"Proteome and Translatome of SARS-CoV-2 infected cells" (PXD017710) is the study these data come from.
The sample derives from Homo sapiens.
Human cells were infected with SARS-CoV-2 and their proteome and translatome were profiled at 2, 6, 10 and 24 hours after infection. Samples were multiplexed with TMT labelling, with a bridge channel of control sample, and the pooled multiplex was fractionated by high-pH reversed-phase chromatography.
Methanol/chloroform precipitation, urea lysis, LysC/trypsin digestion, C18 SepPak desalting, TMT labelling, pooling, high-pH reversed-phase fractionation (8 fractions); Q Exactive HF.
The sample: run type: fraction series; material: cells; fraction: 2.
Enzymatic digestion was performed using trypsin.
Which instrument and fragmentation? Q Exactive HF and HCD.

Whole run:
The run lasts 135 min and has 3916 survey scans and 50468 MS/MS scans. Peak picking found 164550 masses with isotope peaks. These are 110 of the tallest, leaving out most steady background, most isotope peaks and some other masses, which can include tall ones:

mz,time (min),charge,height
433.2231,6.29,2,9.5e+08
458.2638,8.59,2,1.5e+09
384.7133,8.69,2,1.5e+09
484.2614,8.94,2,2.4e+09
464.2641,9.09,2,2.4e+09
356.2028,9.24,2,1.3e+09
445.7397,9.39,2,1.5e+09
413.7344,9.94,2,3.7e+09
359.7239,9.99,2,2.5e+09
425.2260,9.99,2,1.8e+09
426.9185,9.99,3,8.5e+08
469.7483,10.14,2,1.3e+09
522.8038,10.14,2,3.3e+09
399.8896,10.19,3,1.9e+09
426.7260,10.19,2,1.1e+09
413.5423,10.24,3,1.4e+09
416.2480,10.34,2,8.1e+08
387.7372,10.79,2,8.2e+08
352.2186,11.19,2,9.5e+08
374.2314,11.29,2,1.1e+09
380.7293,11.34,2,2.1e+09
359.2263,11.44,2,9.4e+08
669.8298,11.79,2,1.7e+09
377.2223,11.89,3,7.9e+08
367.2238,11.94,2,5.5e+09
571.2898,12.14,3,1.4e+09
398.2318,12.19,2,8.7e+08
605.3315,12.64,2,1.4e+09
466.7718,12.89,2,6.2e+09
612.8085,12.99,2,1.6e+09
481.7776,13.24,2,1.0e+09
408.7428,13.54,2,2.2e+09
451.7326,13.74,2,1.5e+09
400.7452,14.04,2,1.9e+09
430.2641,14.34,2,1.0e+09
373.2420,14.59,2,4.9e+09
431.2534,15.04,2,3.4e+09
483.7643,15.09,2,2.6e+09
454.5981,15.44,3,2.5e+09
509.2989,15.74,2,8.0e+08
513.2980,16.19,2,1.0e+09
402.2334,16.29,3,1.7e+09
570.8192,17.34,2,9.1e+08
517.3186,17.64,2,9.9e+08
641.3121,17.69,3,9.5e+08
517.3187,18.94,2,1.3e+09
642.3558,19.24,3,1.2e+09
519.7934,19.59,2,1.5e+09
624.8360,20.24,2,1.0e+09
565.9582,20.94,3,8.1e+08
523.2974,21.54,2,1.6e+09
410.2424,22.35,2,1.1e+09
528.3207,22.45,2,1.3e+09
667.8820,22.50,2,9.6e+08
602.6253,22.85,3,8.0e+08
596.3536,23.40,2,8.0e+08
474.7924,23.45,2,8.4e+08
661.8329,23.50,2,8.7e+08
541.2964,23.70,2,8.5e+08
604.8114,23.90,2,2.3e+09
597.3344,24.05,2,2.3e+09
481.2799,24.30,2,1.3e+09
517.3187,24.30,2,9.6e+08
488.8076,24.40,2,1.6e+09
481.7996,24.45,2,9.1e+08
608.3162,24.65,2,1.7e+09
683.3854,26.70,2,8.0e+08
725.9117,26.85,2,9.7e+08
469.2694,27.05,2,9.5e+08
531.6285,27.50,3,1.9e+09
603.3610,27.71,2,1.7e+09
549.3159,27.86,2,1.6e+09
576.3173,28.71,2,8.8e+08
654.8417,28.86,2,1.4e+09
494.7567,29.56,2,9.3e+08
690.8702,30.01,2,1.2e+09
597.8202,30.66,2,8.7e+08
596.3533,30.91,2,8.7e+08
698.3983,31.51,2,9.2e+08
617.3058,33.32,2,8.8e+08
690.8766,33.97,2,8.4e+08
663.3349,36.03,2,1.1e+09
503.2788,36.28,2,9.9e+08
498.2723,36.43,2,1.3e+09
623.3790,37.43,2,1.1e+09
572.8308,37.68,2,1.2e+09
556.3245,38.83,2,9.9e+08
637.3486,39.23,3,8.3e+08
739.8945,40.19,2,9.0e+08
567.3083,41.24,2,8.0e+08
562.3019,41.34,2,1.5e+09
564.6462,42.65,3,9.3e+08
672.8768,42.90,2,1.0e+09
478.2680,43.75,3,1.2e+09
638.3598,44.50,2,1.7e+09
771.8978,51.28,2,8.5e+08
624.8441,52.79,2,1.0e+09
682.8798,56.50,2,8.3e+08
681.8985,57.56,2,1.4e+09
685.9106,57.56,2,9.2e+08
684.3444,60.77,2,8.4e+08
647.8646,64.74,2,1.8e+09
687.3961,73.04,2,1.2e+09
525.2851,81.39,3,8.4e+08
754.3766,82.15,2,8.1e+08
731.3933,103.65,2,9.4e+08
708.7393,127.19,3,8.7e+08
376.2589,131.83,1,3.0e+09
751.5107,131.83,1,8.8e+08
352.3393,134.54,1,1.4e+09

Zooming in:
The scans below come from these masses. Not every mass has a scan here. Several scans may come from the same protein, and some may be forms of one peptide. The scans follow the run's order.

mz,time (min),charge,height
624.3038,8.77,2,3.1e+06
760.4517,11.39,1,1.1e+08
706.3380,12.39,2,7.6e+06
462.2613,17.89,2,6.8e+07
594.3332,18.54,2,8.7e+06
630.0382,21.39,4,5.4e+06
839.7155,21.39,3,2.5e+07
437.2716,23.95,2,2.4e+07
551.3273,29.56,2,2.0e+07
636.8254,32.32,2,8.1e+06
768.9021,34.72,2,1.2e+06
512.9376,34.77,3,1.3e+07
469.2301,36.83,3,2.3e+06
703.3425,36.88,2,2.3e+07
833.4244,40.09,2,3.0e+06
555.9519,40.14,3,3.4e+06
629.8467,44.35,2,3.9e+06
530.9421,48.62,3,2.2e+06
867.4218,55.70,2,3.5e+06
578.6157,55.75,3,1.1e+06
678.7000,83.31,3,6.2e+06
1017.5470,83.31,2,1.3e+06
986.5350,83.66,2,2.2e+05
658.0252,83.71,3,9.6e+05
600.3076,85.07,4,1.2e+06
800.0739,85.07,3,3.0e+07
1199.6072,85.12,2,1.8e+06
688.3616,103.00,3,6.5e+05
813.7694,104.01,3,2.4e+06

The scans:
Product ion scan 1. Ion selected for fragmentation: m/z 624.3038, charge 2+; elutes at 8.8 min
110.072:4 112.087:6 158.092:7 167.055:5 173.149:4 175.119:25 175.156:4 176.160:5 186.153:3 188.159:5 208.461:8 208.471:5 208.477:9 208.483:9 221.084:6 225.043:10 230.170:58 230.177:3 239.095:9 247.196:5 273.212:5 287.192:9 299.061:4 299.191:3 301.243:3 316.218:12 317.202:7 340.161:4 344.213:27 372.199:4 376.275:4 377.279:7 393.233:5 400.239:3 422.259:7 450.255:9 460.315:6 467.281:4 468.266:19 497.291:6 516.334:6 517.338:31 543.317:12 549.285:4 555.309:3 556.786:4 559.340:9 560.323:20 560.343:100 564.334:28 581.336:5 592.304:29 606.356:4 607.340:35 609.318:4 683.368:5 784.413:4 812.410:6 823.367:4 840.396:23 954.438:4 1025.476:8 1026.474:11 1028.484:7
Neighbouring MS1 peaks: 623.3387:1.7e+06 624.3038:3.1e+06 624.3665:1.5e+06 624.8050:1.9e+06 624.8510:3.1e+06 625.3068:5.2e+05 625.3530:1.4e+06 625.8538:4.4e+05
Ranked matches:
* [TMT6plex]-NPGGQEM[Oxidation]NR, good
Source protein: Sickle tail protein homolog (KIAA1217, Q5T5P2)
Annotation: 112.09 = imm. R-NH3; 158.09 = y1-NH3; 175.12 = y1; 230.17 = cleaved tag; 316.22 = a1; 344.21 = b1; 372.20 = y3-CH4SO; 555.31 = b4; 592.30 = parent-CH4SO++; 683.37 = b5; 784.41 = a6; 812.41 = b6; 840.40 = y8-CH4SO

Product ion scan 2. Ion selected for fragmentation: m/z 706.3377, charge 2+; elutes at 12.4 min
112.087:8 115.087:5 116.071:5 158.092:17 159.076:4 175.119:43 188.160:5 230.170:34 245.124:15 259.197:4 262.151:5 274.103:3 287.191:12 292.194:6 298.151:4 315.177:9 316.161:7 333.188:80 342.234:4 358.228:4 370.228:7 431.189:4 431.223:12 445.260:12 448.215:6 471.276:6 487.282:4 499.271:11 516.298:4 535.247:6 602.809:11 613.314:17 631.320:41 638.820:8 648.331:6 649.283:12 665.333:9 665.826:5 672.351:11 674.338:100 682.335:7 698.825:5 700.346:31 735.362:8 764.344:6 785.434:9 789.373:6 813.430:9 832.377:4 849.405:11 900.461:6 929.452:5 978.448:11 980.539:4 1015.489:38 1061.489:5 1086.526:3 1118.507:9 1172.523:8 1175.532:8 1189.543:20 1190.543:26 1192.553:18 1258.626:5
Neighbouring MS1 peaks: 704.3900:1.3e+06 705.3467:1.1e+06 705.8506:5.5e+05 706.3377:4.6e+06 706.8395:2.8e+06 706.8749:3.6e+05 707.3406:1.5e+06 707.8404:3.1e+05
Ranked matches:
* [TMT6plex]-GM[Oxidation]ENSISDASR, firm
Source protein: Sickle tail protein homolog (KIAA1217, Q5T5P2)
Annotation: 112.09 = imm. R-NH3; 158.09 = y1-NH3; 175.12 = y1; 230.17 = cleaved tag; 245.12 = y2-NH3; 259.20 = a1; 262.15 = y2; 274.10 = int. SDA; 287.19 = b1; 315.18 = y3-H2O; 316.16 = y3-NH3; 333.19 = y3; 370.23 = b2-CH4SO; 431.19 = y4-NH3; 448.22 = y4; 499.27 = b3-CH4SO; 535.25 = y5; 613.31 = b4-CH4SO; 648.33 = y6; 674.34 = parent-CH4SO++; 700.35 = b5-CH4SO; 735.36 = y7; 764.34 = b5; 813.43 = b6-CH4SO; 832.38 = y8-NH3; 849.41 = y8; 900.46 = b7-CH4SO; 978.45 = y9; 1015.49 = b8-CH4SO; 1061.49 = y10-CH4SO; 1086.53 = b9-CH4SO

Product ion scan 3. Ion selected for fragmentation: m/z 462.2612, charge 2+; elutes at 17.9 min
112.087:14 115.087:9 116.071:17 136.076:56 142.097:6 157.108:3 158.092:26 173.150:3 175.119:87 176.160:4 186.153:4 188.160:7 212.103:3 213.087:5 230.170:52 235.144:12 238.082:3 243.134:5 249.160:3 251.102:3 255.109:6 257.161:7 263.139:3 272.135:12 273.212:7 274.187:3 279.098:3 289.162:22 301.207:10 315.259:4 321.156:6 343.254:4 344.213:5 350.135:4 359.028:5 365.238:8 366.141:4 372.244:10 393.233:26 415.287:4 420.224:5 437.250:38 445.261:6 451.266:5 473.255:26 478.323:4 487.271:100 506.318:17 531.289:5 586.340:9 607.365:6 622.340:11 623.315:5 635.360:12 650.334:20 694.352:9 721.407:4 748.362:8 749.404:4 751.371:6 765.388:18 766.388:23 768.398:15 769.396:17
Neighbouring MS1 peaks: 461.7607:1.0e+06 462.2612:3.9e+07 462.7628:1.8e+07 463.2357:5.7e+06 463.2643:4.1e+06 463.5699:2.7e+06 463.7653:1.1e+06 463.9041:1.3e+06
Ranked matches: no reliable match

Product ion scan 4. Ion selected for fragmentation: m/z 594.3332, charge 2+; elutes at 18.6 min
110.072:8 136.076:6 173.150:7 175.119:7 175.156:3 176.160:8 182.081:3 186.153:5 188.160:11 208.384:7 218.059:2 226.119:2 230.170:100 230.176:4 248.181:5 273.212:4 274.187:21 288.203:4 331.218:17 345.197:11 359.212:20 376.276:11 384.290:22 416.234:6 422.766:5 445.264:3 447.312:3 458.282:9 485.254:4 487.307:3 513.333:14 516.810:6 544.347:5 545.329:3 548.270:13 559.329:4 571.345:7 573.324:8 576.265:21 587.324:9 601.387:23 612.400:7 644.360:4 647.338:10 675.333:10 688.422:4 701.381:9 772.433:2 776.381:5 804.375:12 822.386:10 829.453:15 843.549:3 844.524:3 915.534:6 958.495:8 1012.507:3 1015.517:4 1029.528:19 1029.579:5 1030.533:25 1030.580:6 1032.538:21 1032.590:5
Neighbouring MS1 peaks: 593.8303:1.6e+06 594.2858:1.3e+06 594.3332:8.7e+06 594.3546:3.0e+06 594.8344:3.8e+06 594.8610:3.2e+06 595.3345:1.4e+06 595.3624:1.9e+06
Ranked matches: unassigned

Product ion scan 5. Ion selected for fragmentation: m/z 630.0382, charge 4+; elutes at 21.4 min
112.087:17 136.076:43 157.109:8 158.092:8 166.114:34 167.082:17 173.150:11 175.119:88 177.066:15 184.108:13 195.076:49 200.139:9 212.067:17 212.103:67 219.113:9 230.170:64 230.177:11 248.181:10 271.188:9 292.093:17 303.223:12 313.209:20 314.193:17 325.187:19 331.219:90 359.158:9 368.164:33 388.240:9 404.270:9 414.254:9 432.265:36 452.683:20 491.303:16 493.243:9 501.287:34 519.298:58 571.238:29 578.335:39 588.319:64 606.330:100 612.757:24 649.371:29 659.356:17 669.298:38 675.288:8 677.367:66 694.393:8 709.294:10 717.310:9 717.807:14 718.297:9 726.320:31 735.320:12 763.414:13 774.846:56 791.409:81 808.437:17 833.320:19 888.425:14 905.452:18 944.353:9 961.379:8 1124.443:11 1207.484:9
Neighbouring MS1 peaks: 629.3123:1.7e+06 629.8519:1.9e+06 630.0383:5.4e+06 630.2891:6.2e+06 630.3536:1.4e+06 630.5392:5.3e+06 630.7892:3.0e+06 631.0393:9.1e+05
Ranked matches:
* [TMT6plex]-TTSSANNPNLM[Oxidation]YQDEC[Carbamidomethyl]DRR, firm
Source protein: Probable ATP-dependent RNA helicase DDX17 (DDX17, Q92841)
Annotation: 112.09 = imm. R-NH3; 136.08 = imm. Y; 157.11 = y1-H2O; 158.09 = y1-NH3; 166.11 = y2++; 175.12 = y1; 184.11 = int. NP-CO; 212.10 = int. NP; 230.17 = cleaved tag; 303.22 = a1; 313.21 = y2-H2O; 314.19 = y2-NH3; 325.19 = int. PNL; 331.22 = b1; 359.16 = y5-H2O++; 368.16 = y5++; 404.27 = a2; 414.25 = b2-H2O; 432.27 = b2; 491.30 = a3; 501.29 = b3-H2O; 519.30 = b3; 571.24 = y8++; 578.34 = a4; 588.32 = b4-H2O; 606.33 = b4; 649.37 = a5; 659.36 = b5-H2O; 677.37 = b5; 717.31 = y5-H2O; 718.30 = y5-NH3; 735.32 = y5; 763.41 = a6; 791.41 = b6; 833.32 = y6-NH3; 888.43 = b7-NH3; 905.45 = b7; 961.38 = y7-NH3; 1124.44 = y8-NH3

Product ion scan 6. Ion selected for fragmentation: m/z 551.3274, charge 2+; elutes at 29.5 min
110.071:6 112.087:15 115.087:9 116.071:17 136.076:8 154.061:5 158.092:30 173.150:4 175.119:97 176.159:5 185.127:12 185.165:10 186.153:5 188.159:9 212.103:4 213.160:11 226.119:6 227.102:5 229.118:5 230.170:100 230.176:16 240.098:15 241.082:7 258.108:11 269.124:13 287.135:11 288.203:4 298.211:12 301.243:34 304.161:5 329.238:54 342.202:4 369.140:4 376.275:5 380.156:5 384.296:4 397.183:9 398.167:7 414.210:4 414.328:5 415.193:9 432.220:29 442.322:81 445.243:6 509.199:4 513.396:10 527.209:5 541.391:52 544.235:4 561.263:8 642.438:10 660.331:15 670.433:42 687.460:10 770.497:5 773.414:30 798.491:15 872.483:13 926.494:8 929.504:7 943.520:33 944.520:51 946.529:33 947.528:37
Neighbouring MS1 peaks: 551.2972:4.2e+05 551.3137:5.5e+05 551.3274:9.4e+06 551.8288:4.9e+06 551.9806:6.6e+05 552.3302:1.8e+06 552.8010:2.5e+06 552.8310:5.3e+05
Ranked matches:
* [TMT6plex]-VLVEQER, firm
Source protein: Sickle tail protein homolog (KIAA1217, Q5T5P2)
Annotation: 112.09 = imm. R-NH3; 158.09 = y1-NH3; 175.12 = y1; 185.17 = int. LV-CO; 213.16 = int. LV; 229.12 = int. VE; 230.17 = cleaved tag; 240.10 = int. EQ-H2O; 258.11 = int. EQ; 287.14 = y2-NH3; 301.24 = a1; 304.16 = y2; 329.24 = b1; 342.20 = int. LVE; 414.21 = y3-H2O; 414.33 = a2; 415.19 = y3-NH3; 432.22 = y3; 442.32 = b2; 513.40 = a3; 541.39 = b3; 544.24 = y4-NH3; 561.26 = y4; 642.44 = a4; 660.33 = y5; 670.43 = b4; 770.50 = a5; 773.41 = y6; 798.49 = b5

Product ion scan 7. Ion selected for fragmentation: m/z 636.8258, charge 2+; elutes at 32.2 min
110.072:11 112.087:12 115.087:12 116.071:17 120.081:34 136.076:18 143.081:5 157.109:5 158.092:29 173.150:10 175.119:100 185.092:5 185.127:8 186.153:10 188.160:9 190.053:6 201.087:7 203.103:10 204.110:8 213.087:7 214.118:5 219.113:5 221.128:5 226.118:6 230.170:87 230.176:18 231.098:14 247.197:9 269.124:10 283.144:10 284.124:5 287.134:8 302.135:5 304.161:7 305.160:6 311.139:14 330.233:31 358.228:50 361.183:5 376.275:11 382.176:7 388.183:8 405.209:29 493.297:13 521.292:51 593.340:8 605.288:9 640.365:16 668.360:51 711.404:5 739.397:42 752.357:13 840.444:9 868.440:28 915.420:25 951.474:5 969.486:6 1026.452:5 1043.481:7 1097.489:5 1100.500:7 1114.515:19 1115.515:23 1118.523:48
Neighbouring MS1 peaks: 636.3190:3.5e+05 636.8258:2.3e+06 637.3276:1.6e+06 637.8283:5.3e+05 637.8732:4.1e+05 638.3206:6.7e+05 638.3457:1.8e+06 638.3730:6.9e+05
Ranked matches:
* [TMT6plex]-QYFAETER, firm
Source protein: Gem-associated protein 8 (GEMIN8, Q9NWZ8)
Annotation: 112.09 = imm. R-NH3; 120.08 = imm. F; 136.08 = imm. Y; 157.11 = y1-H2O; 158.09 = y1-NH3; 175.12 = y1; 201.09 = int. AE; 203.10 = int. ET-CO; 213.09 = int. ET-H2O; 219.11 = int. FA; 230.17 = cleaved tag; 231.10 = int. ET; 283.14 = int. YF-CO; 284.12 = int. AET-H2O; 287.13 = y2-NH3; 302.14 = int. AET; 304.16 = y2; 311.14 = int. YF; 330.23 = a1; 358.23 = b1; 382.18 = int. YFA; 388.18 = y3-NH3; 405.21 = y3; 493.30 = a2; 521.29 = b2; 605.29 = y5; 640.37 = a3; 668.36 = b3; 711.40 = a4; 739.40 = b4; 752.36 = y6; 840.44 = a5; 868.44 = b5; 915.42 = y7; 951.47 = b6-H2O; 969.49 = b6

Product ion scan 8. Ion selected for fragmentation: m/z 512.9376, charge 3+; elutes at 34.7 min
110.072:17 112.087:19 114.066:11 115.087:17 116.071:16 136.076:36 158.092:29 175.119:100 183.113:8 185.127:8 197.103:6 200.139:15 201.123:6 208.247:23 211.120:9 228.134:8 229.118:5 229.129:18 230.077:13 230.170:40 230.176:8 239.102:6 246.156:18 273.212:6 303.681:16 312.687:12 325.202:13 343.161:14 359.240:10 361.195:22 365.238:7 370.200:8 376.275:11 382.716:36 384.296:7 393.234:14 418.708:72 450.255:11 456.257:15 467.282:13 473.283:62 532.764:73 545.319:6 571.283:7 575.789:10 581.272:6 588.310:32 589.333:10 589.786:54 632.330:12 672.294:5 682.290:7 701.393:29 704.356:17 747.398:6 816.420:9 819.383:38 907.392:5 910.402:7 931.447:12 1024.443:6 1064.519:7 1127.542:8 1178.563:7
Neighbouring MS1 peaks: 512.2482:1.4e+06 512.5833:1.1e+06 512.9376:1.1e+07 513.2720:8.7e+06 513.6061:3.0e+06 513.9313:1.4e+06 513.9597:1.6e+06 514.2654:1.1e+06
Ranked matches:
* [TMT6plex]-YGRDDIDNIAR, firm
Source protein: SWI/SNF-related matrix-associated actin-dependent regulator of chromatin subfamily A member 1 (SMARCA1, P28370)
Annotation: 112.09 = imm. R-NH3; 136.08 = imm. Y; 158.09 = y1-NH3; 175.12 = y1; 185.13 = int. IA; 200.14 = int. NI-CO; 201.12 = int. DI-CO; 228.13 = int. NI; 229.12 = int. DI; 229.13 = y2-NH3; 230.08 = int. DN; 230.17 = cleaved tag; 246.16 = y2; 303.68 = b3++; 343.16 = int. IDN; 359.24 = y3; 361.20 = b4++; 365.24 = a1; 393.23 = b1; 418.71 = b5++; 450.26 = b2; 456.26 = y4-NH3; 473.28 = y4; 532.76 = b7++; 571.28 = y5-NH3; 581.27 = b8-NH3++; 588.31 = y5; 589.33 = b3-NH3; 589.79 = b8++; 701.39 = y6; 704.36 = b4-NH3; 816.42 = y7; 819.38 = b5-NH3; 931.45 = y8; 1064.52 = b7; 1127.54 = y10-NH3; 1178.56 = b8

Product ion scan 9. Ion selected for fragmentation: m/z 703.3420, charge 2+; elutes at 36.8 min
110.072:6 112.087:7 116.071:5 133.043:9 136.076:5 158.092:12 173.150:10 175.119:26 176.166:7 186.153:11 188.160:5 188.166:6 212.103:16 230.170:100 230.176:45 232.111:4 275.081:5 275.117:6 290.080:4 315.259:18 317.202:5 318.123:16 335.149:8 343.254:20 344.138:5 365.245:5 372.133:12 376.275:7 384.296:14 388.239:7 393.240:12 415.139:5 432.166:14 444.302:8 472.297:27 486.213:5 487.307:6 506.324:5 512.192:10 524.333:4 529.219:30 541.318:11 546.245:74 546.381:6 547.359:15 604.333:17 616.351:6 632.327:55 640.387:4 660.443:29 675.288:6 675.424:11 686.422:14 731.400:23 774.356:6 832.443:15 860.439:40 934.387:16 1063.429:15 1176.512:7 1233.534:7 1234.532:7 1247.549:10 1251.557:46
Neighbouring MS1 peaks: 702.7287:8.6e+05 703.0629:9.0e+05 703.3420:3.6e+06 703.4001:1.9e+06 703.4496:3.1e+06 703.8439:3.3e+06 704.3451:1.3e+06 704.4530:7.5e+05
Ranked matches:
* [TMT6plex]-LEC[Carbamidomethyl]VEPNC[Carbamidomethyl]R, firm
Source protein: Ribosomal protein eL42-like (RPL36AL, Q969Q0) (or a close relative)
Annotation: 112.09 = imm. R-NH3; 133.04 = imm. C(cam); 158.09 = y1-NH3; 175.12 = y1; 212.10 = int. PN; 230.17 = cleaved tag; 275.08 = int. NC[Carbamidomethyl]; 290.08 = int. EC[Carbamidomethyl]; 315.26 = a1; 318.12 = y2-NH3; 335.15 = y2; 343.25 = b1; 372.13 = int. PNC[Carbamidomethyl]; 432.17 = y3-NH3; 444.30 = a2; 472.30 = b2; 529.22 = y4-NH3; 546.25 = y4; 604.33 = a3; 632.33 = b3; 675.29 = y5; 731.40 = b4; 774.36 = y6; 832.44 = a5; 860.44 = b5; 934.39 = y7; 1063.43 = y8

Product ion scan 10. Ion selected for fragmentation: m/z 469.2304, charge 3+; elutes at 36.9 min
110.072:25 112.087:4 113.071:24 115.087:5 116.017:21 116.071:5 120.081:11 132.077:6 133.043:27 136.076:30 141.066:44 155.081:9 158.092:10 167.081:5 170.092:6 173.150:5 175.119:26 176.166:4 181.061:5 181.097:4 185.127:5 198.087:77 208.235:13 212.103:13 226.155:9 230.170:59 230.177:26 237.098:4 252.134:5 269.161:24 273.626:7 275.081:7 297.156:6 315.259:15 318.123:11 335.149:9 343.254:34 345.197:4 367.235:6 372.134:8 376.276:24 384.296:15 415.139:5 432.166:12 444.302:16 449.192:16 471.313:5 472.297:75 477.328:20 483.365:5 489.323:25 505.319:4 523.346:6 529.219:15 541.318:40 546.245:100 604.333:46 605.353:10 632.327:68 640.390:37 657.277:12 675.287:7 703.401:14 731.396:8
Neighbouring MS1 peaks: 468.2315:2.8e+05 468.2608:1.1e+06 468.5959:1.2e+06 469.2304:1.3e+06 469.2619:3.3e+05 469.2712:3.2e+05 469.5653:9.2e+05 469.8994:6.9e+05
Same neutral mass as scan 9, at another charge and at about the same time. Recurring here: that scan's b1, b2, b3, b4, y1, y2, y4 and y5.
Ranked matches:
* [TMT6plex]-LEC[Carbamidomethyl]VEPNC[Carbamidomethyl]R, firm
Source protein: Ribosomal protein eL42-like (RPL36AL, Q969Q0) (or a close relative)
Annotation: 112.09 = imm. R-NH3; 133.04 = imm. C(cam); 158.09 = y1-NH3; 175.12 = y1; 212.10 = int. PN; 230.17 = cleaved tag; 273.63 = y4++; 275.08 = int. NC[Carbamidomethyl]; 315.26 = a1; 318.12 = y2-NH3; 335.15 = y2; 343.25 = b1; 372.13 = int. PNC[Carbamidomethyl]; 432.17 = y3-NH3; 444.30 = a2; 449.19 = y3; 472.30 = b2; 529.22 = y4-NH3; 546.25 = y4; 604.33 = a3; 632.33 = b3; 657.28 = y5-H2O; 675.29 = y5; 703.40 = a4; 731.40 = b4

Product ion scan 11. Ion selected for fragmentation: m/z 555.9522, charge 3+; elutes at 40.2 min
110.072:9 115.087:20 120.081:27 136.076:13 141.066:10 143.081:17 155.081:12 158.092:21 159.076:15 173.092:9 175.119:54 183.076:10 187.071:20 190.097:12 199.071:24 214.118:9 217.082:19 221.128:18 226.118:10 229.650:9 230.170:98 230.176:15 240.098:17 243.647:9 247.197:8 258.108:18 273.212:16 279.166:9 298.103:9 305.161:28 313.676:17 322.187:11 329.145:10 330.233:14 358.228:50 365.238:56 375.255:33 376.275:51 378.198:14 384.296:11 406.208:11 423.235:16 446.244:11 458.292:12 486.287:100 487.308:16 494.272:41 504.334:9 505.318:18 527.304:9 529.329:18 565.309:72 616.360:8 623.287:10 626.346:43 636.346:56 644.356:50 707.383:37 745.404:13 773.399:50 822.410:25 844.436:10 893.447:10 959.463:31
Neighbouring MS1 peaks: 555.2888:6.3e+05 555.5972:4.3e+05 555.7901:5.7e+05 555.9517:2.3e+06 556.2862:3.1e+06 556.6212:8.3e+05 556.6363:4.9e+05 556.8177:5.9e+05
Ranked matches:
* [TMT6plex]-QQASEADAAAATFR, firm
Source protein: Galactose-1-phosphate uridylyltransferase (GALT, P07902)
Annotation: 115.09 = int. AA-CO; 120.08 = imm. F; 141.07 = int. AS-H2O; 143.08 = int. AA; 155.08 = int. AT-H2O; 158.09 = y1-NH3; 159.08 = int. AS; 173.09 = int. AT; 175.12 = y1; 187.07 = int. AD; 199.07 = int. SE-H2O; 214.12 = int. AAA; 217.08 = int. SE; 230.17 = cleaved tag; 258.11 = int. ADA; 305.16 = y2-NH3; 322.19 = y2; 329.15 = int. ADAA; 330.23 = a1; 358.23 = b1; 406.21 = y3-NH3; 423.24 = y3; 458.29 = a2; 486.29 = b2; 494.27 = y4; 529.33 = a3; 565.31 = y5; 616.36 = a4; 626.35 = b4-H2O; 636.35 = y6; 644.36 = b4; 707.38 = y7; 745.40 = a5; 773.40 = b5; 822.41 = y8; 844.44 = b6; 893.45 = y9; 959.46 = b7

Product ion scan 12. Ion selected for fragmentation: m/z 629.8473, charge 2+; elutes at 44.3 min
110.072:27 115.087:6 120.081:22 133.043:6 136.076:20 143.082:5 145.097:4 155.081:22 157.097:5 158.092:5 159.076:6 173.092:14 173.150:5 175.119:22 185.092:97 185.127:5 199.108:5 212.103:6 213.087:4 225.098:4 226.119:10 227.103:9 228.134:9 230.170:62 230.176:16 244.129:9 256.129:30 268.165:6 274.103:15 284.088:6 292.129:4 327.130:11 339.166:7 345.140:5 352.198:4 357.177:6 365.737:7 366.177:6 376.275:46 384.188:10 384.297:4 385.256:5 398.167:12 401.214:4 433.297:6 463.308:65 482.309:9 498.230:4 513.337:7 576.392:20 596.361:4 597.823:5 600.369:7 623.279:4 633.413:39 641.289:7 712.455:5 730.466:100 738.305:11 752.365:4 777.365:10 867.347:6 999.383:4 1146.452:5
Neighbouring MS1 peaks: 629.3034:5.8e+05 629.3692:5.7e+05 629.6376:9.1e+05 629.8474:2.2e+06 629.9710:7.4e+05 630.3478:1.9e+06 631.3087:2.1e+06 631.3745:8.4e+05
Ranked matches:
* [Acetyl]-AAATGDPGLSK[TMT6plex], firm
Source protein: Ubiquitin-like modifier-activating enzyme ATG7 (ATG7, O95352)
Annotation: 115.09 = int. AA-CO; 143.08 = int. AA; 145.10 = int. AT-CO; 155.08 = int. PG; 157.10 = a2; 159.08 = int. TG; 173.09 = int. AT; 185.09 = b2; 213.09 = int. DP; 226.12 = int. AAT-H2O; 228.13 = a3; 230.17 = cleaved tag; 244.13 = int. AAT; 256.13 = b3; 268.17 = int. PGL; 274.10 = int. TGD; 327.13 = int. GDPG; 339.17 = b4-H2O; 345.14 = int. ATGD; 357.18 = b4; 365.74 = y5++; 376.28 = y1; 463.31 = y2; 576.39 = y3; 633.41 = y4; 712.46 = y5-H2O; 730.47 = y5

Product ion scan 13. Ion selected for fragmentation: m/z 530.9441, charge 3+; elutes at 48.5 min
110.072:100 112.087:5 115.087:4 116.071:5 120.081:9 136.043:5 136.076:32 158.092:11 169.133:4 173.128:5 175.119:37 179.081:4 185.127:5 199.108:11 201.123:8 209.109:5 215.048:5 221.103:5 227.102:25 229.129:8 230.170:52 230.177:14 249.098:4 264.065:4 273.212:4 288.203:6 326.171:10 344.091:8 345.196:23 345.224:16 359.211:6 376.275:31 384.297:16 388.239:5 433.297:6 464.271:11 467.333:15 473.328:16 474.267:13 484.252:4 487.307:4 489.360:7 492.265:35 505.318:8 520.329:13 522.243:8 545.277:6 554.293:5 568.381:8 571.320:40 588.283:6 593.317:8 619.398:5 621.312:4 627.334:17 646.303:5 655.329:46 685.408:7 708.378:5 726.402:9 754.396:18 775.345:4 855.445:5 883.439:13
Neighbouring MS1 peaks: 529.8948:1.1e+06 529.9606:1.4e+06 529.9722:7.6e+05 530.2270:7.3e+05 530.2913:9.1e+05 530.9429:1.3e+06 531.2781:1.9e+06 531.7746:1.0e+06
Ranked matches:
* [TMT6plex]-N[Deamidated]FYVEHPEVAR, firm
Source protein: Probable ATP-dependent RNA helicase DDX17 (DDX17, Q92841)
Annotation: 110.07 = imm. H; 112.09 = imm. R-NH3; 120.08 = imm. F; 136.08 = imm. Y; 158.09 = y1-NH3; 175.12 = y1; 199.11 = int. PE-CO; 227.10 = int. PE; 229.13 = y2-NH3; 230.17 = cleaved tag; 326.17 = int. PEV; 345.20 = b1; 345.22 = y3; 464.27 = a2; 474.27 = y4; 492.27 = b2; 554.29 = y5-NH3; 571.32 = y5; 627.33 = a3; 655.33 = b3; 708.38 = y6; 726.40 = a4; 754.40 = b4; 855.45 = a5; 883.44 = b5

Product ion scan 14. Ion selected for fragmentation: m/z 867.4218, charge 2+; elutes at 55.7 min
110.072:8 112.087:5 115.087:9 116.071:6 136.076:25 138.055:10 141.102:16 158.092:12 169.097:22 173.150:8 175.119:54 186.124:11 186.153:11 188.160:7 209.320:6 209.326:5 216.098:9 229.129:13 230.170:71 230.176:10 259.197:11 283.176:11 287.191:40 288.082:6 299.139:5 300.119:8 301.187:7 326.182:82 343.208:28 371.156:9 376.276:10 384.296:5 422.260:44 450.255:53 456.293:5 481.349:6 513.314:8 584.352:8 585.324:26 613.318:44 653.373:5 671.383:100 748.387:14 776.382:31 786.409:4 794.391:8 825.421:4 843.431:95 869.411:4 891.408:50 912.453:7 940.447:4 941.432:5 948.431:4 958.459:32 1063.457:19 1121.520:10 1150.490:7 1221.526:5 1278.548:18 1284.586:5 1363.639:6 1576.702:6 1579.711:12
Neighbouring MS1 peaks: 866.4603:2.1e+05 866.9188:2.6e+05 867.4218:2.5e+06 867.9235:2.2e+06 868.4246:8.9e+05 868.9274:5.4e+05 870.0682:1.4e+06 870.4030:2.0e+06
Ranked matches:
* [TMT6plex]-GYYYN[Deamidated]GDSAGLPAR, firm
Source protein: Ubiquitin-like modifier-activating enzyme ATG7 (ATG7, O95352)
Annotation: 112.09 = imm. R-NH3; 136.08 = imm. Y; 141.10 = int. PA-CO; 158.09 = y1-NH3; 169.10 = int. PA; 175.12 = y1; 216.10 = int. SAG; 229.13 = y2-NH3; 230.17 = cleaved tag; 259.20 = a1; 287.19 = b1; 288.08 = int. N[Deamidated]GD; 326.18 = y3-NH3; 343.21 = y3; 422.26 = a2; 450.26 = b2; 456.29 = y4; 513.31 = y5; 584.35 = y6; 585.32 = a3; 613.32 = b3; 653.37 = y7-H2O; 671.38 = y7; 748.39 = a4; 776.38 = b4; 786.41 = y8; 825.42 = y9-H2O; 843.43 = y9; 891.41 = b5; 940.45 = y10-H2O; 941.43 = y10-NH3; 948.43 = b6; 958.46 = y10; 1063.46 = b7; 1121.52 = y11; 1150.49 = b8; 1221.53 = b9; 1278.55 = b10; 1284.59 = y12

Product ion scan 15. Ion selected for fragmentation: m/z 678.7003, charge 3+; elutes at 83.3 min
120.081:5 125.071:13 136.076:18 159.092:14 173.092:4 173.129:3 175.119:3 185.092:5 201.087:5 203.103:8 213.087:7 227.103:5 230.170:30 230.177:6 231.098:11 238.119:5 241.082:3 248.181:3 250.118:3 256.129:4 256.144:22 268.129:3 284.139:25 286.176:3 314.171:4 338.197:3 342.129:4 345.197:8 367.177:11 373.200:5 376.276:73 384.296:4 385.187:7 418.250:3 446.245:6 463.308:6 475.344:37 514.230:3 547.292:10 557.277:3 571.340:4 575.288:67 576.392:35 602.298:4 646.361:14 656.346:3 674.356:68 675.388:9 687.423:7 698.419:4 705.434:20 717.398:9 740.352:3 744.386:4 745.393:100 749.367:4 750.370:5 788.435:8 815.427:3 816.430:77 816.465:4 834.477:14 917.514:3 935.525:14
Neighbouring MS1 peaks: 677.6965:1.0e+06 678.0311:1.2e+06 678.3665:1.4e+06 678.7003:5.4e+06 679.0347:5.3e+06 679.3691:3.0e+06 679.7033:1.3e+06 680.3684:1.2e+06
Ranked matches:
* [TMT6plex]-DTEVAAPWTEETVK[TMT6plex], firm
Source protein: Symplekin (SYMPK, Q92797)
Annotation: 159.09 = imm. W; 203.10 = int. TE-CO; 213.09 = int. TE-H2O; 230.17 = cleaved tag; 231.10 = int. TE; 256.14 = int. PW-CO; 284.14 = int. PW; 345.20 = b1; 367.18 = int. PWT-H2O; 376.28 = y1; 385.19 = int. PWT; 418.25 = a2; 446.25 = b2; 475.34 = y2; 514.23 = int. PWTE; 547.29 = a3; 557.28 = b3-H2O; 575.29 = b3; 576.39 = y3; 646.36 = a4; 656.35 = b4-H2O; 674.36 = b4; 687.42 = y4-H2O; 705.43 = y4; 717.40 = a5; 745.39 = b5; 788.44 = a6; 816.43 = b6; 816.47 = y5-H2O; 834.48 = y5; 917.51 = y6-H2O; 935.53 = y6

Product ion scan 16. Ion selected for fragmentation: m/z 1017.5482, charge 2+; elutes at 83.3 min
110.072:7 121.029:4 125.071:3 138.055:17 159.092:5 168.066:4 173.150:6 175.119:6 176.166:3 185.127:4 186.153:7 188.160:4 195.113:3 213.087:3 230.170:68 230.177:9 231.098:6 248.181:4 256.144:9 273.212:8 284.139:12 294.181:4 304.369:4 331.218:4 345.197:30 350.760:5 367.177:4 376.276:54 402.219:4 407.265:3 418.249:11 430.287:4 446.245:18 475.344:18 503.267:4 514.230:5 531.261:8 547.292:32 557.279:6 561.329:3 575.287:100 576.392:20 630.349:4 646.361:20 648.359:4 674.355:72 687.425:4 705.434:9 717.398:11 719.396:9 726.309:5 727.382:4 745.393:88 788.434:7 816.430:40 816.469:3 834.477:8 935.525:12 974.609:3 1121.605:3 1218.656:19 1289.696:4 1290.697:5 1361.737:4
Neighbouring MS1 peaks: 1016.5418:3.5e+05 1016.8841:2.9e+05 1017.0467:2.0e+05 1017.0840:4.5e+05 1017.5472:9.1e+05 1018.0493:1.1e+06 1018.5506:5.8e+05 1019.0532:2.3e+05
Same neutral mass as scan 15, in a different charge state and at about the same time. Shared peaks include that scan's b5, b6, y1, y2, y3, y4, y5 and y6.
Ranked matches:
* [TMT6plex]-DTEVAAPWTEETVK[TMT6plex], firm
Source protein: Symplekin (SYMPK, Q92797)
Annotation: 159.09 = imm. W; 213.09 = int. TE-H2O; 230.17 = cleaved tag; 231.10 = int. TE; 256.14 = int. PW-CO; 284.14 = int. PW; 345.20 = b1; 376.28 = y1; 418.25 = a2; 446.25 = b2; 475.34 = y2; 514.23 = int. PWTE; 547.29 = a3; 557.28 = b3-H2O; 575.29 = b3; 576.39 = y3; 646.36 = a4; 674.36 = b4; 687.43 = y4-H2O; 705.43 = y4; 717.40 = a5; 727.38 = b5-H2O; 745.39 = b5; 788.43 = a6; 816.43 = b6; 816.47 = y5-H2O; 834.48 = y5; 935.53 = y6; 1121.61 = y7; 1218.66 = y8; 1289.70 = y9; 1290.70 = y9 M+1

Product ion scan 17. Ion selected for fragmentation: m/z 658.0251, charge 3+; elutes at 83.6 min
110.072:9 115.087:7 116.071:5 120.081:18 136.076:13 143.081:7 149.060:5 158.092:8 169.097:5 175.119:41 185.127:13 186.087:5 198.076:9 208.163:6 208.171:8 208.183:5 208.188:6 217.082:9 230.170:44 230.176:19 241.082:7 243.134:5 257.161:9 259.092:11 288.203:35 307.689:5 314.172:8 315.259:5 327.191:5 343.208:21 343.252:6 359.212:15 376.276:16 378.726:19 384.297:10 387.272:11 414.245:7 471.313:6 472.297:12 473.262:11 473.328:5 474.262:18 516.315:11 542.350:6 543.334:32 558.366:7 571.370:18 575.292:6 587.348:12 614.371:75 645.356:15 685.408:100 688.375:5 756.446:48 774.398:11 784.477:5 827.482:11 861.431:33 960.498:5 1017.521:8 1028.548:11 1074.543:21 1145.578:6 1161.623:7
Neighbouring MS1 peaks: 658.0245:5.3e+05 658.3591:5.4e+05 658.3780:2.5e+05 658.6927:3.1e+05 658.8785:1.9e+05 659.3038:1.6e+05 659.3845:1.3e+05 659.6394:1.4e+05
Ranked matches:
* [TMT6plex]-ELAAAAAAGGVSEEELVR, firm
Source protein: Tumor necrosis factor alpha-induced protein 2 (TNFAIP2, Q03169)
Annotation: 115.09 = int. AA-CO; 143.08 = int. AA; 158.09 = y1-NH3; 175.12 = y1; 185.13 = int. LA; 186.09 = int. AGG; 217.08 = int. SE; 230.17 = cleaved tag; 241.08 = int. EE-H2O; 243.13 = int. EL; 257.16 = y2-NH3; 259.09 = int. EE; 359.21 = b1; 387.27 = y3; 472.30 = b2; 516.32 = y4; 543.33 = b3; 614.37 = b4; 645.36 = y5; 685.41 = b5; 756.45 = b6; 774.40 = y6; 827.48 = b7; 861.43 = y7; 960.50 = y8; 1017.52 = y9; 1074.54 = y10; 1145.58 = y11

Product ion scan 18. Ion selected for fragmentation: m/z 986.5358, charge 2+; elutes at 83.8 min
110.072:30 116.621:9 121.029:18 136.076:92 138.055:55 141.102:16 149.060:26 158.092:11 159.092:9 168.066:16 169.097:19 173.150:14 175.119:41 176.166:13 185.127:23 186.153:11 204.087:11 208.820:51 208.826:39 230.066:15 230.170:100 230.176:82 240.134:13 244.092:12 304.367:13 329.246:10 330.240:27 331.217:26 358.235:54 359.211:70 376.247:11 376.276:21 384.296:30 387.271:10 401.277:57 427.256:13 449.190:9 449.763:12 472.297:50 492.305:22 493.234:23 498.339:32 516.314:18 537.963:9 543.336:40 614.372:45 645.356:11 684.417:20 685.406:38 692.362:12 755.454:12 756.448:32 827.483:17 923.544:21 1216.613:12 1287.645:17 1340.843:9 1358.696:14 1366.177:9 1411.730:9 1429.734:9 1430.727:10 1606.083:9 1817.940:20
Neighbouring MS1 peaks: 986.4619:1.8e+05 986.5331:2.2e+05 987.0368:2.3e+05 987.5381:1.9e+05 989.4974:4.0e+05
Same neutral mass as scan 17, in a different charge state and at about the same time. Recurring here: scan 17's b4, b5, b6, b7, y1, y3, y4 and y5.
Ranked matches:
* [TMT6plex]-ELAAAAAAGGVSEEELVR, firm
Source protein: Tumor necrosis factor alpha-induced protein 2 (TNFAIP2, Q03169)
Annotation: 158.09 = y1-NH3; 175.12 = y1; 230.17 = cleaved tag; 331.22 = a1; 359.21 = b1; 387.27 = y3; 472.30 = b2; 516.31 = y4; 543.34 = b3; 614.37 = b4; 645.36 = y5; 685.41 = b5; 756.45 = b6; 827.48 = b7; 1216.61 = y12; 1287.65 = y13; 1358.70 = y14; 1411.73 = y15-H2O; 1429.73 = y15; 1430.73 = y15 M+1

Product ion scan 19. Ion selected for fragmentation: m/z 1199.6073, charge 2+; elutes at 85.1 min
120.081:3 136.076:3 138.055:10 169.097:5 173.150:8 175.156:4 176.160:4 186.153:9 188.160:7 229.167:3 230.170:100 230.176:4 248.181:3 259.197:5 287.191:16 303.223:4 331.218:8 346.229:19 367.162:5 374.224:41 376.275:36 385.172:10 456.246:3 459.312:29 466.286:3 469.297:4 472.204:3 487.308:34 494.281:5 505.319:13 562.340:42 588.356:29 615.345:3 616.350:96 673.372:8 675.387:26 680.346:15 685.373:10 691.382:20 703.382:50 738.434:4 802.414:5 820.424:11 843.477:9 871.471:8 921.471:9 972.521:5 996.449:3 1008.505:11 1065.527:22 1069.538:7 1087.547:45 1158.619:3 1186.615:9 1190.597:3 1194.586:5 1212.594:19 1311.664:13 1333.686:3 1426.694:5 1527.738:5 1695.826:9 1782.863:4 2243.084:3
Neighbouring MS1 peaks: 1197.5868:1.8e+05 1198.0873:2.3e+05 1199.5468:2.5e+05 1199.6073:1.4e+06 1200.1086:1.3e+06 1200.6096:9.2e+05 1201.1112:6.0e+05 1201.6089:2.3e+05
Ranked matches:
* [TMT6plex]-GSLESPATDVFGSTEEGEK[TMT6plex], firm
Source protein: 26S proteasome non-ATPase regulatory subunit 12 (PSMD12, O00232)
Annotation: 120.08 = imm. F; 169.10 = int. PA; 230.17 = cleaved tag; 259.20 = a1; 287.19 = b1; 346.23 = a2; 374.22 = b2; 376.28 = y1; 385.17 = int. ESPA; 459.31 = a3; 469.30 = b3-H2O; 487.31 = b3; 505.32 = y2; 562.34 = y3; 588.36 = a4; 616.35 = b4; 673.37 = y4-H2O; 675.39 = a5; 685.37 = b5-H2O; 691.38 = y4; 703.38 = b5; 802.41 = y5-H2O; 820.42 = y5; 843.48 = a7; 871.47 = b7; 921.47 = y6; 972.52 = b8; 1008.51 = y7; 1065.53 = y8; 1069.54 = b9-H2O; 1087.55 = b9; 1158.62 = a10; 1186.62 = b10; 1190.60 = parent-H2O++; 1194.59 = y9-H2O; 1212.59 = y9; 1311.66 = y10; 1333.69 = b11; 1426.69 = y11; 1527.74 = y12; 1695.83 = y14; 1782.86 = y15

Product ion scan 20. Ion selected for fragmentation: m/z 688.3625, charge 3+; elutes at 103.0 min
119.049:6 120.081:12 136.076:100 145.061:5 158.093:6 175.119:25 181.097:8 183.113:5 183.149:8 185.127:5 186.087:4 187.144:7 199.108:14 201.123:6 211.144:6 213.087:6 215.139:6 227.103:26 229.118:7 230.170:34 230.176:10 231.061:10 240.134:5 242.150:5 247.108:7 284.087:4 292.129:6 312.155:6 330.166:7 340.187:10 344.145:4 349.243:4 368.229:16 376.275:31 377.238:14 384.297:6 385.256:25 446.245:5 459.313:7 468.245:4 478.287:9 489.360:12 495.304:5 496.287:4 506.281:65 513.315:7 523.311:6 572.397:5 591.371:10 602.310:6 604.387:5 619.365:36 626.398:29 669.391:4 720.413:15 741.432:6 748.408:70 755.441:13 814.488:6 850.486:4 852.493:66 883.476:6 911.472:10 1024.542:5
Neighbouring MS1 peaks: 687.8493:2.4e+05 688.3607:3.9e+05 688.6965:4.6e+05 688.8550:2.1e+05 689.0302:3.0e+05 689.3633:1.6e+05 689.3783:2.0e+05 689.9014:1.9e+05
Ranked matches:
* [TMT6plex]-FEIEYQGDPELQPIR, firm
Source protein: Sphingomyelin phosphodiesterase 4 (SMPD4, Q9NXE4)
Annotation: 120.08 = imm. F; 136.08 = imm. Y; 158.09 = y1-NH3; 175.12 = y1; 183.15 = int. PI-CO; 186.09 = int. QG; 199.11 = int. PE-CO; 211.14 = int. PI; 213.09 = int. DP; 227.10 = int. PE; 230.17 = cleaved tag; 242.15 = int. LQ; 292.13 = int. YQ; 340.19 = int. PEL; 349.24 = a1; 368.23 = y3-NH3; 377.24 = b1; 385.26 = y3; 468.25 = int. PELQ; 478.29 = a2; 495.30 = y4-H2O; 496.29 = y4-NH3; 506.28 = b2; 513.32 = y4; 591.37 = a3; 619.37 = b3; 626.40 = y5; 720.41 = a4; 748.41 = b4; 755.44 = y6; 852.49 = y7; 883.48 = a5; 911.47 = b5; 1024.54 = y9

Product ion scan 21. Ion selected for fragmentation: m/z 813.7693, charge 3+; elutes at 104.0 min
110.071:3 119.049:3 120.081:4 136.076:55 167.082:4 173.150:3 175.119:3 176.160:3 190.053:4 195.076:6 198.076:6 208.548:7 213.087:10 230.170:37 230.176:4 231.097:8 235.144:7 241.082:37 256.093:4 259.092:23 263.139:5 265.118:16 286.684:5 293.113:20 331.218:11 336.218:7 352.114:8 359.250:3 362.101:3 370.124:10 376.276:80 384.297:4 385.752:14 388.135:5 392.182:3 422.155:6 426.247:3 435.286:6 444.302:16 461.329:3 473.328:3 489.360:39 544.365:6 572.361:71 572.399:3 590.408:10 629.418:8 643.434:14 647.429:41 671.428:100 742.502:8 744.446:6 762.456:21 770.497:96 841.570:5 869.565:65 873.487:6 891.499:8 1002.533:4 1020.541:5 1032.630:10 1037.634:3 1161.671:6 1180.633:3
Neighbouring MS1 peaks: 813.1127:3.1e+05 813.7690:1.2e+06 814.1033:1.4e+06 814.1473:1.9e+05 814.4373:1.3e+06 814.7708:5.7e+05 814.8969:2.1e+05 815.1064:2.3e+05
Ranked matches:
* [TMT6plex]-TLQVVVYEEEEEDGTLK[TMT6plex], firm
Source protein: Sickle tail protein homolog (KIAA1217, Q5T5P2)
Annotation: 136.08 = imm. Y; 230.17 = cleaved tag; 231.10 = int. EE-CO; 235.14 = int. VY-CO; 241.08 = int. EE-H2O; 259.09 = int. EE; 263.14 = int. VY; 265.12 = int. YE-CO; 293.11 = int. YE; 331.22 = b1; 359.25 = y1-NH3; 370.12 = int. EEE-H2O; 376.28 = y1; 388.14 = int. EEE; 392.18 = int. VYE; 422.16 = int. YEE; 444.30 = b2; 489.36 = y2; 544.37 = a3; 572.36 = b3; 572.40 = y3-H2O; 590.41 = y3; 629.42 = y4-H2O; 643.43 = a4; 647.43 = y4; 671.43 = b4; 742.50 = a5; 744.45 = y5-H2O; 762.46 = y5; 770.50 = b5; 841.57 = a6; 869.57 = b6; 873.49 = y6-H2O; 891.50 = y6; 1002.53 = y7-H2O; 1020.54 = y7; 1032.63 = b7; 1161.67 = b8

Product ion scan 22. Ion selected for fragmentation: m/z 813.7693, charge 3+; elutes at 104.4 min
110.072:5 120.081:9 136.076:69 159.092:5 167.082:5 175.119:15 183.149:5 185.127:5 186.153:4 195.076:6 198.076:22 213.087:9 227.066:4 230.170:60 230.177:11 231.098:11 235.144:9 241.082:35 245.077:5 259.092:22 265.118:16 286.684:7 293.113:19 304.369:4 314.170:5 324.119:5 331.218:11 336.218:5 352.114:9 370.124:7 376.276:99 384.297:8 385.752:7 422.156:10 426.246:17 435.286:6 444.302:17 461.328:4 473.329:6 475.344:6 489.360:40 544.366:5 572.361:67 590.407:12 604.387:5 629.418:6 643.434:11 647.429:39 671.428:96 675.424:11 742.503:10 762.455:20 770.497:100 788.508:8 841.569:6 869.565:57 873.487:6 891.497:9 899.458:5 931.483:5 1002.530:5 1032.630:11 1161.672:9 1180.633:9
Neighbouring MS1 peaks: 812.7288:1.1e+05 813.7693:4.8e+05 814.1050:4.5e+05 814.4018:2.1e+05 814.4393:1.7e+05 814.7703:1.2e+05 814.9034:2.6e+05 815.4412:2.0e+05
Same precursor as scan 21 and at about the same time. Shared peaks include scan 21's b7, b8, y1, y2, y3, y4, y5 and y6.
Ranked matches:
* [TMT6plex]-TLQVVVYEEEEEDGTLK[TMT6plex], firm
Source protein: Sickle tail protein homolog (KIAA1217, Q5T5P2)
Annotation: 136.08 = imm. Y; 227.07 = int. ED-H2O; 230.17 = cleaved tag; 231.10 = int. EE-CO; 241.08 = int. EE-H2O; 245.08 = int. ED; 259.09 = int. EE; 265.12 = int. YE-CO; 293.11 = int. YE; 331.22 = b1; 376.28 = y1; 422.16 = int. YEE; 444.30 = b2; 489.36 = y2; 544.37 = a3; 572.36 = b3; 590.41 = y3; 629.42 = y4-H2O; 643.43 = a4; 647.43 = y4; 671.43 = b4; 742.50 = a5; 762.46 = y5; 770.50 = b5; 841.57 = a6; 869.57 = b6; 873.49 = y6-H2O; 891.50 = y6; 1002.53 = y7-H2O; 1032.63 = b7; 1161.67 = b8

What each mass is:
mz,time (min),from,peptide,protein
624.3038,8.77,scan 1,[TMT6plex]-NPGGQEM[Oxidation]NR,KIAA1217
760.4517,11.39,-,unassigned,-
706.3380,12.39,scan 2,[TMT6plex]-GM[Oxidation]ENSISDASR,KIAA1217
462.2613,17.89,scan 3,unassigned,-
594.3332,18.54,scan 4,unassigned,-
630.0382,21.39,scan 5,[TMT6plex]-TTSSANNPNLM[Oxidation]YQDEC[Carbamidomethyl]DRR,DDX17
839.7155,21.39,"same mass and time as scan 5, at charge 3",[TMT6plex]-TTSSANNPNLM[Oxidation]YQDEC[Carbamidomethyl]DRR,DDX17
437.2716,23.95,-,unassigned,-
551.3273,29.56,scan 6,[TMT6plex]-VLVEQER,KIAA1217
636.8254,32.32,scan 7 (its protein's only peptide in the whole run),[TMT6plex]-QYFAETER,GEMIN8 (rests on one peptide)
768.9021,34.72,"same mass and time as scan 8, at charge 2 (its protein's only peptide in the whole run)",[TMT6plex]-YGRDDIDNIAR,SMARCA1 (rests on one peptide)
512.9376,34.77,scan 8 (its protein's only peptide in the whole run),[TMT6plex]-YGRDDIDNIAR,SMARCA1 (rests on one peptide)
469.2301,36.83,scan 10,[TMT6plex]-LEC[Carbamidomethyl]VEPNC[Carbamidomethyl]R,RPL36AL (or a close relative)
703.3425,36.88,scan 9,[TMT6plex]-LEC[Carbamidomethyl]VEPNC[Carbamidomethyl]R,RPL36AL (or a close relative)
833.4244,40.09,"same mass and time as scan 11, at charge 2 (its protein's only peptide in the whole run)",[TMT6plex]-QQASEADAAAATFR,GALT (rests on one peptide)
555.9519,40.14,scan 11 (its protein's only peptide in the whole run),[TMT6plex]-QQASEADAAAATFR,GALT (rests on one peptide)
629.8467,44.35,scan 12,[Acetyl]-AAATGDPGLSK[TMT6plex],ATG7
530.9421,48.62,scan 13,[TMT6plex]-N[Deamidated]FYVEHPEVAR,DDX17
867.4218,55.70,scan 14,[TMT6plex]-GYYYN[Deamidated]GDSAGLPAR,ATG7
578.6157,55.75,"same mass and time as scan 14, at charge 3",[TMT6plex]-GYYYN[Deamidated]GDSAGLPAR,ATG7
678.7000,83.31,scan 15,[TMT6plex]-DTEVAAPWTEETVK[TMT6plex],SYMPK
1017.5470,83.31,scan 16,[TMT6plex]-DTEVAAPWTEETVK[TMT6plex],SYMPK
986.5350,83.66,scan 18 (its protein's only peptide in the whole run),[TMT6plex]-ELAAAAAAGGVSEEELVR,TNFAIP2 (rests on one peptide)
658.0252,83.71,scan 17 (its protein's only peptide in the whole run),[TMT6plex]-ELAAAAAAGGVSEEELVR,TNFAIP2 (rests on one peptide)
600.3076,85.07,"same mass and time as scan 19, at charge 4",[TMT6plex]-GSLESPATDVFGSTEEGEK[TMT6plex],PSMD12
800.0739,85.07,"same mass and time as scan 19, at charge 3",[TMT6plex]-GSLESPATDVFGSTEEGEK[TMT6plex],PSMD12
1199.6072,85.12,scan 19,[TMT6plex]-GSLESPATDVFGSTEEGEK[TMT6plex],PSMD12
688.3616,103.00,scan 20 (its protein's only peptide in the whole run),[TMT6plex]-FEIEYQGDPELQPIR,SMPD4 (rests on one peptide)
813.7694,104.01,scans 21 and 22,[TMT6plex]-TLQVVVYEEEEEDGTLK[TMT6plex],KIAA1217

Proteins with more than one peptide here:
- Scans 1, 2, 6, 21 and 22: 4 peptides of Sickle tail protein homolog (KIAA1217, Q5T5P2). These scans cover residues 705-711, 1221-1231, 1532-1540 and 1599-1615 of its 1943 residues.
- Scans 5 and 13: 2 peptides of Probable ATP-dependent RNA helicase DDX17 (DDX17, Q92841). These scans cover residues 133-143 and 569-587 of its 729 residues.
- Scans 12 and 14: 2 peptides of Ubiquitin-like modifier-activating enzyme ATG7 (ATG7, O95352). These scans cover residues 2-12 and 49-62 of its 703 residues.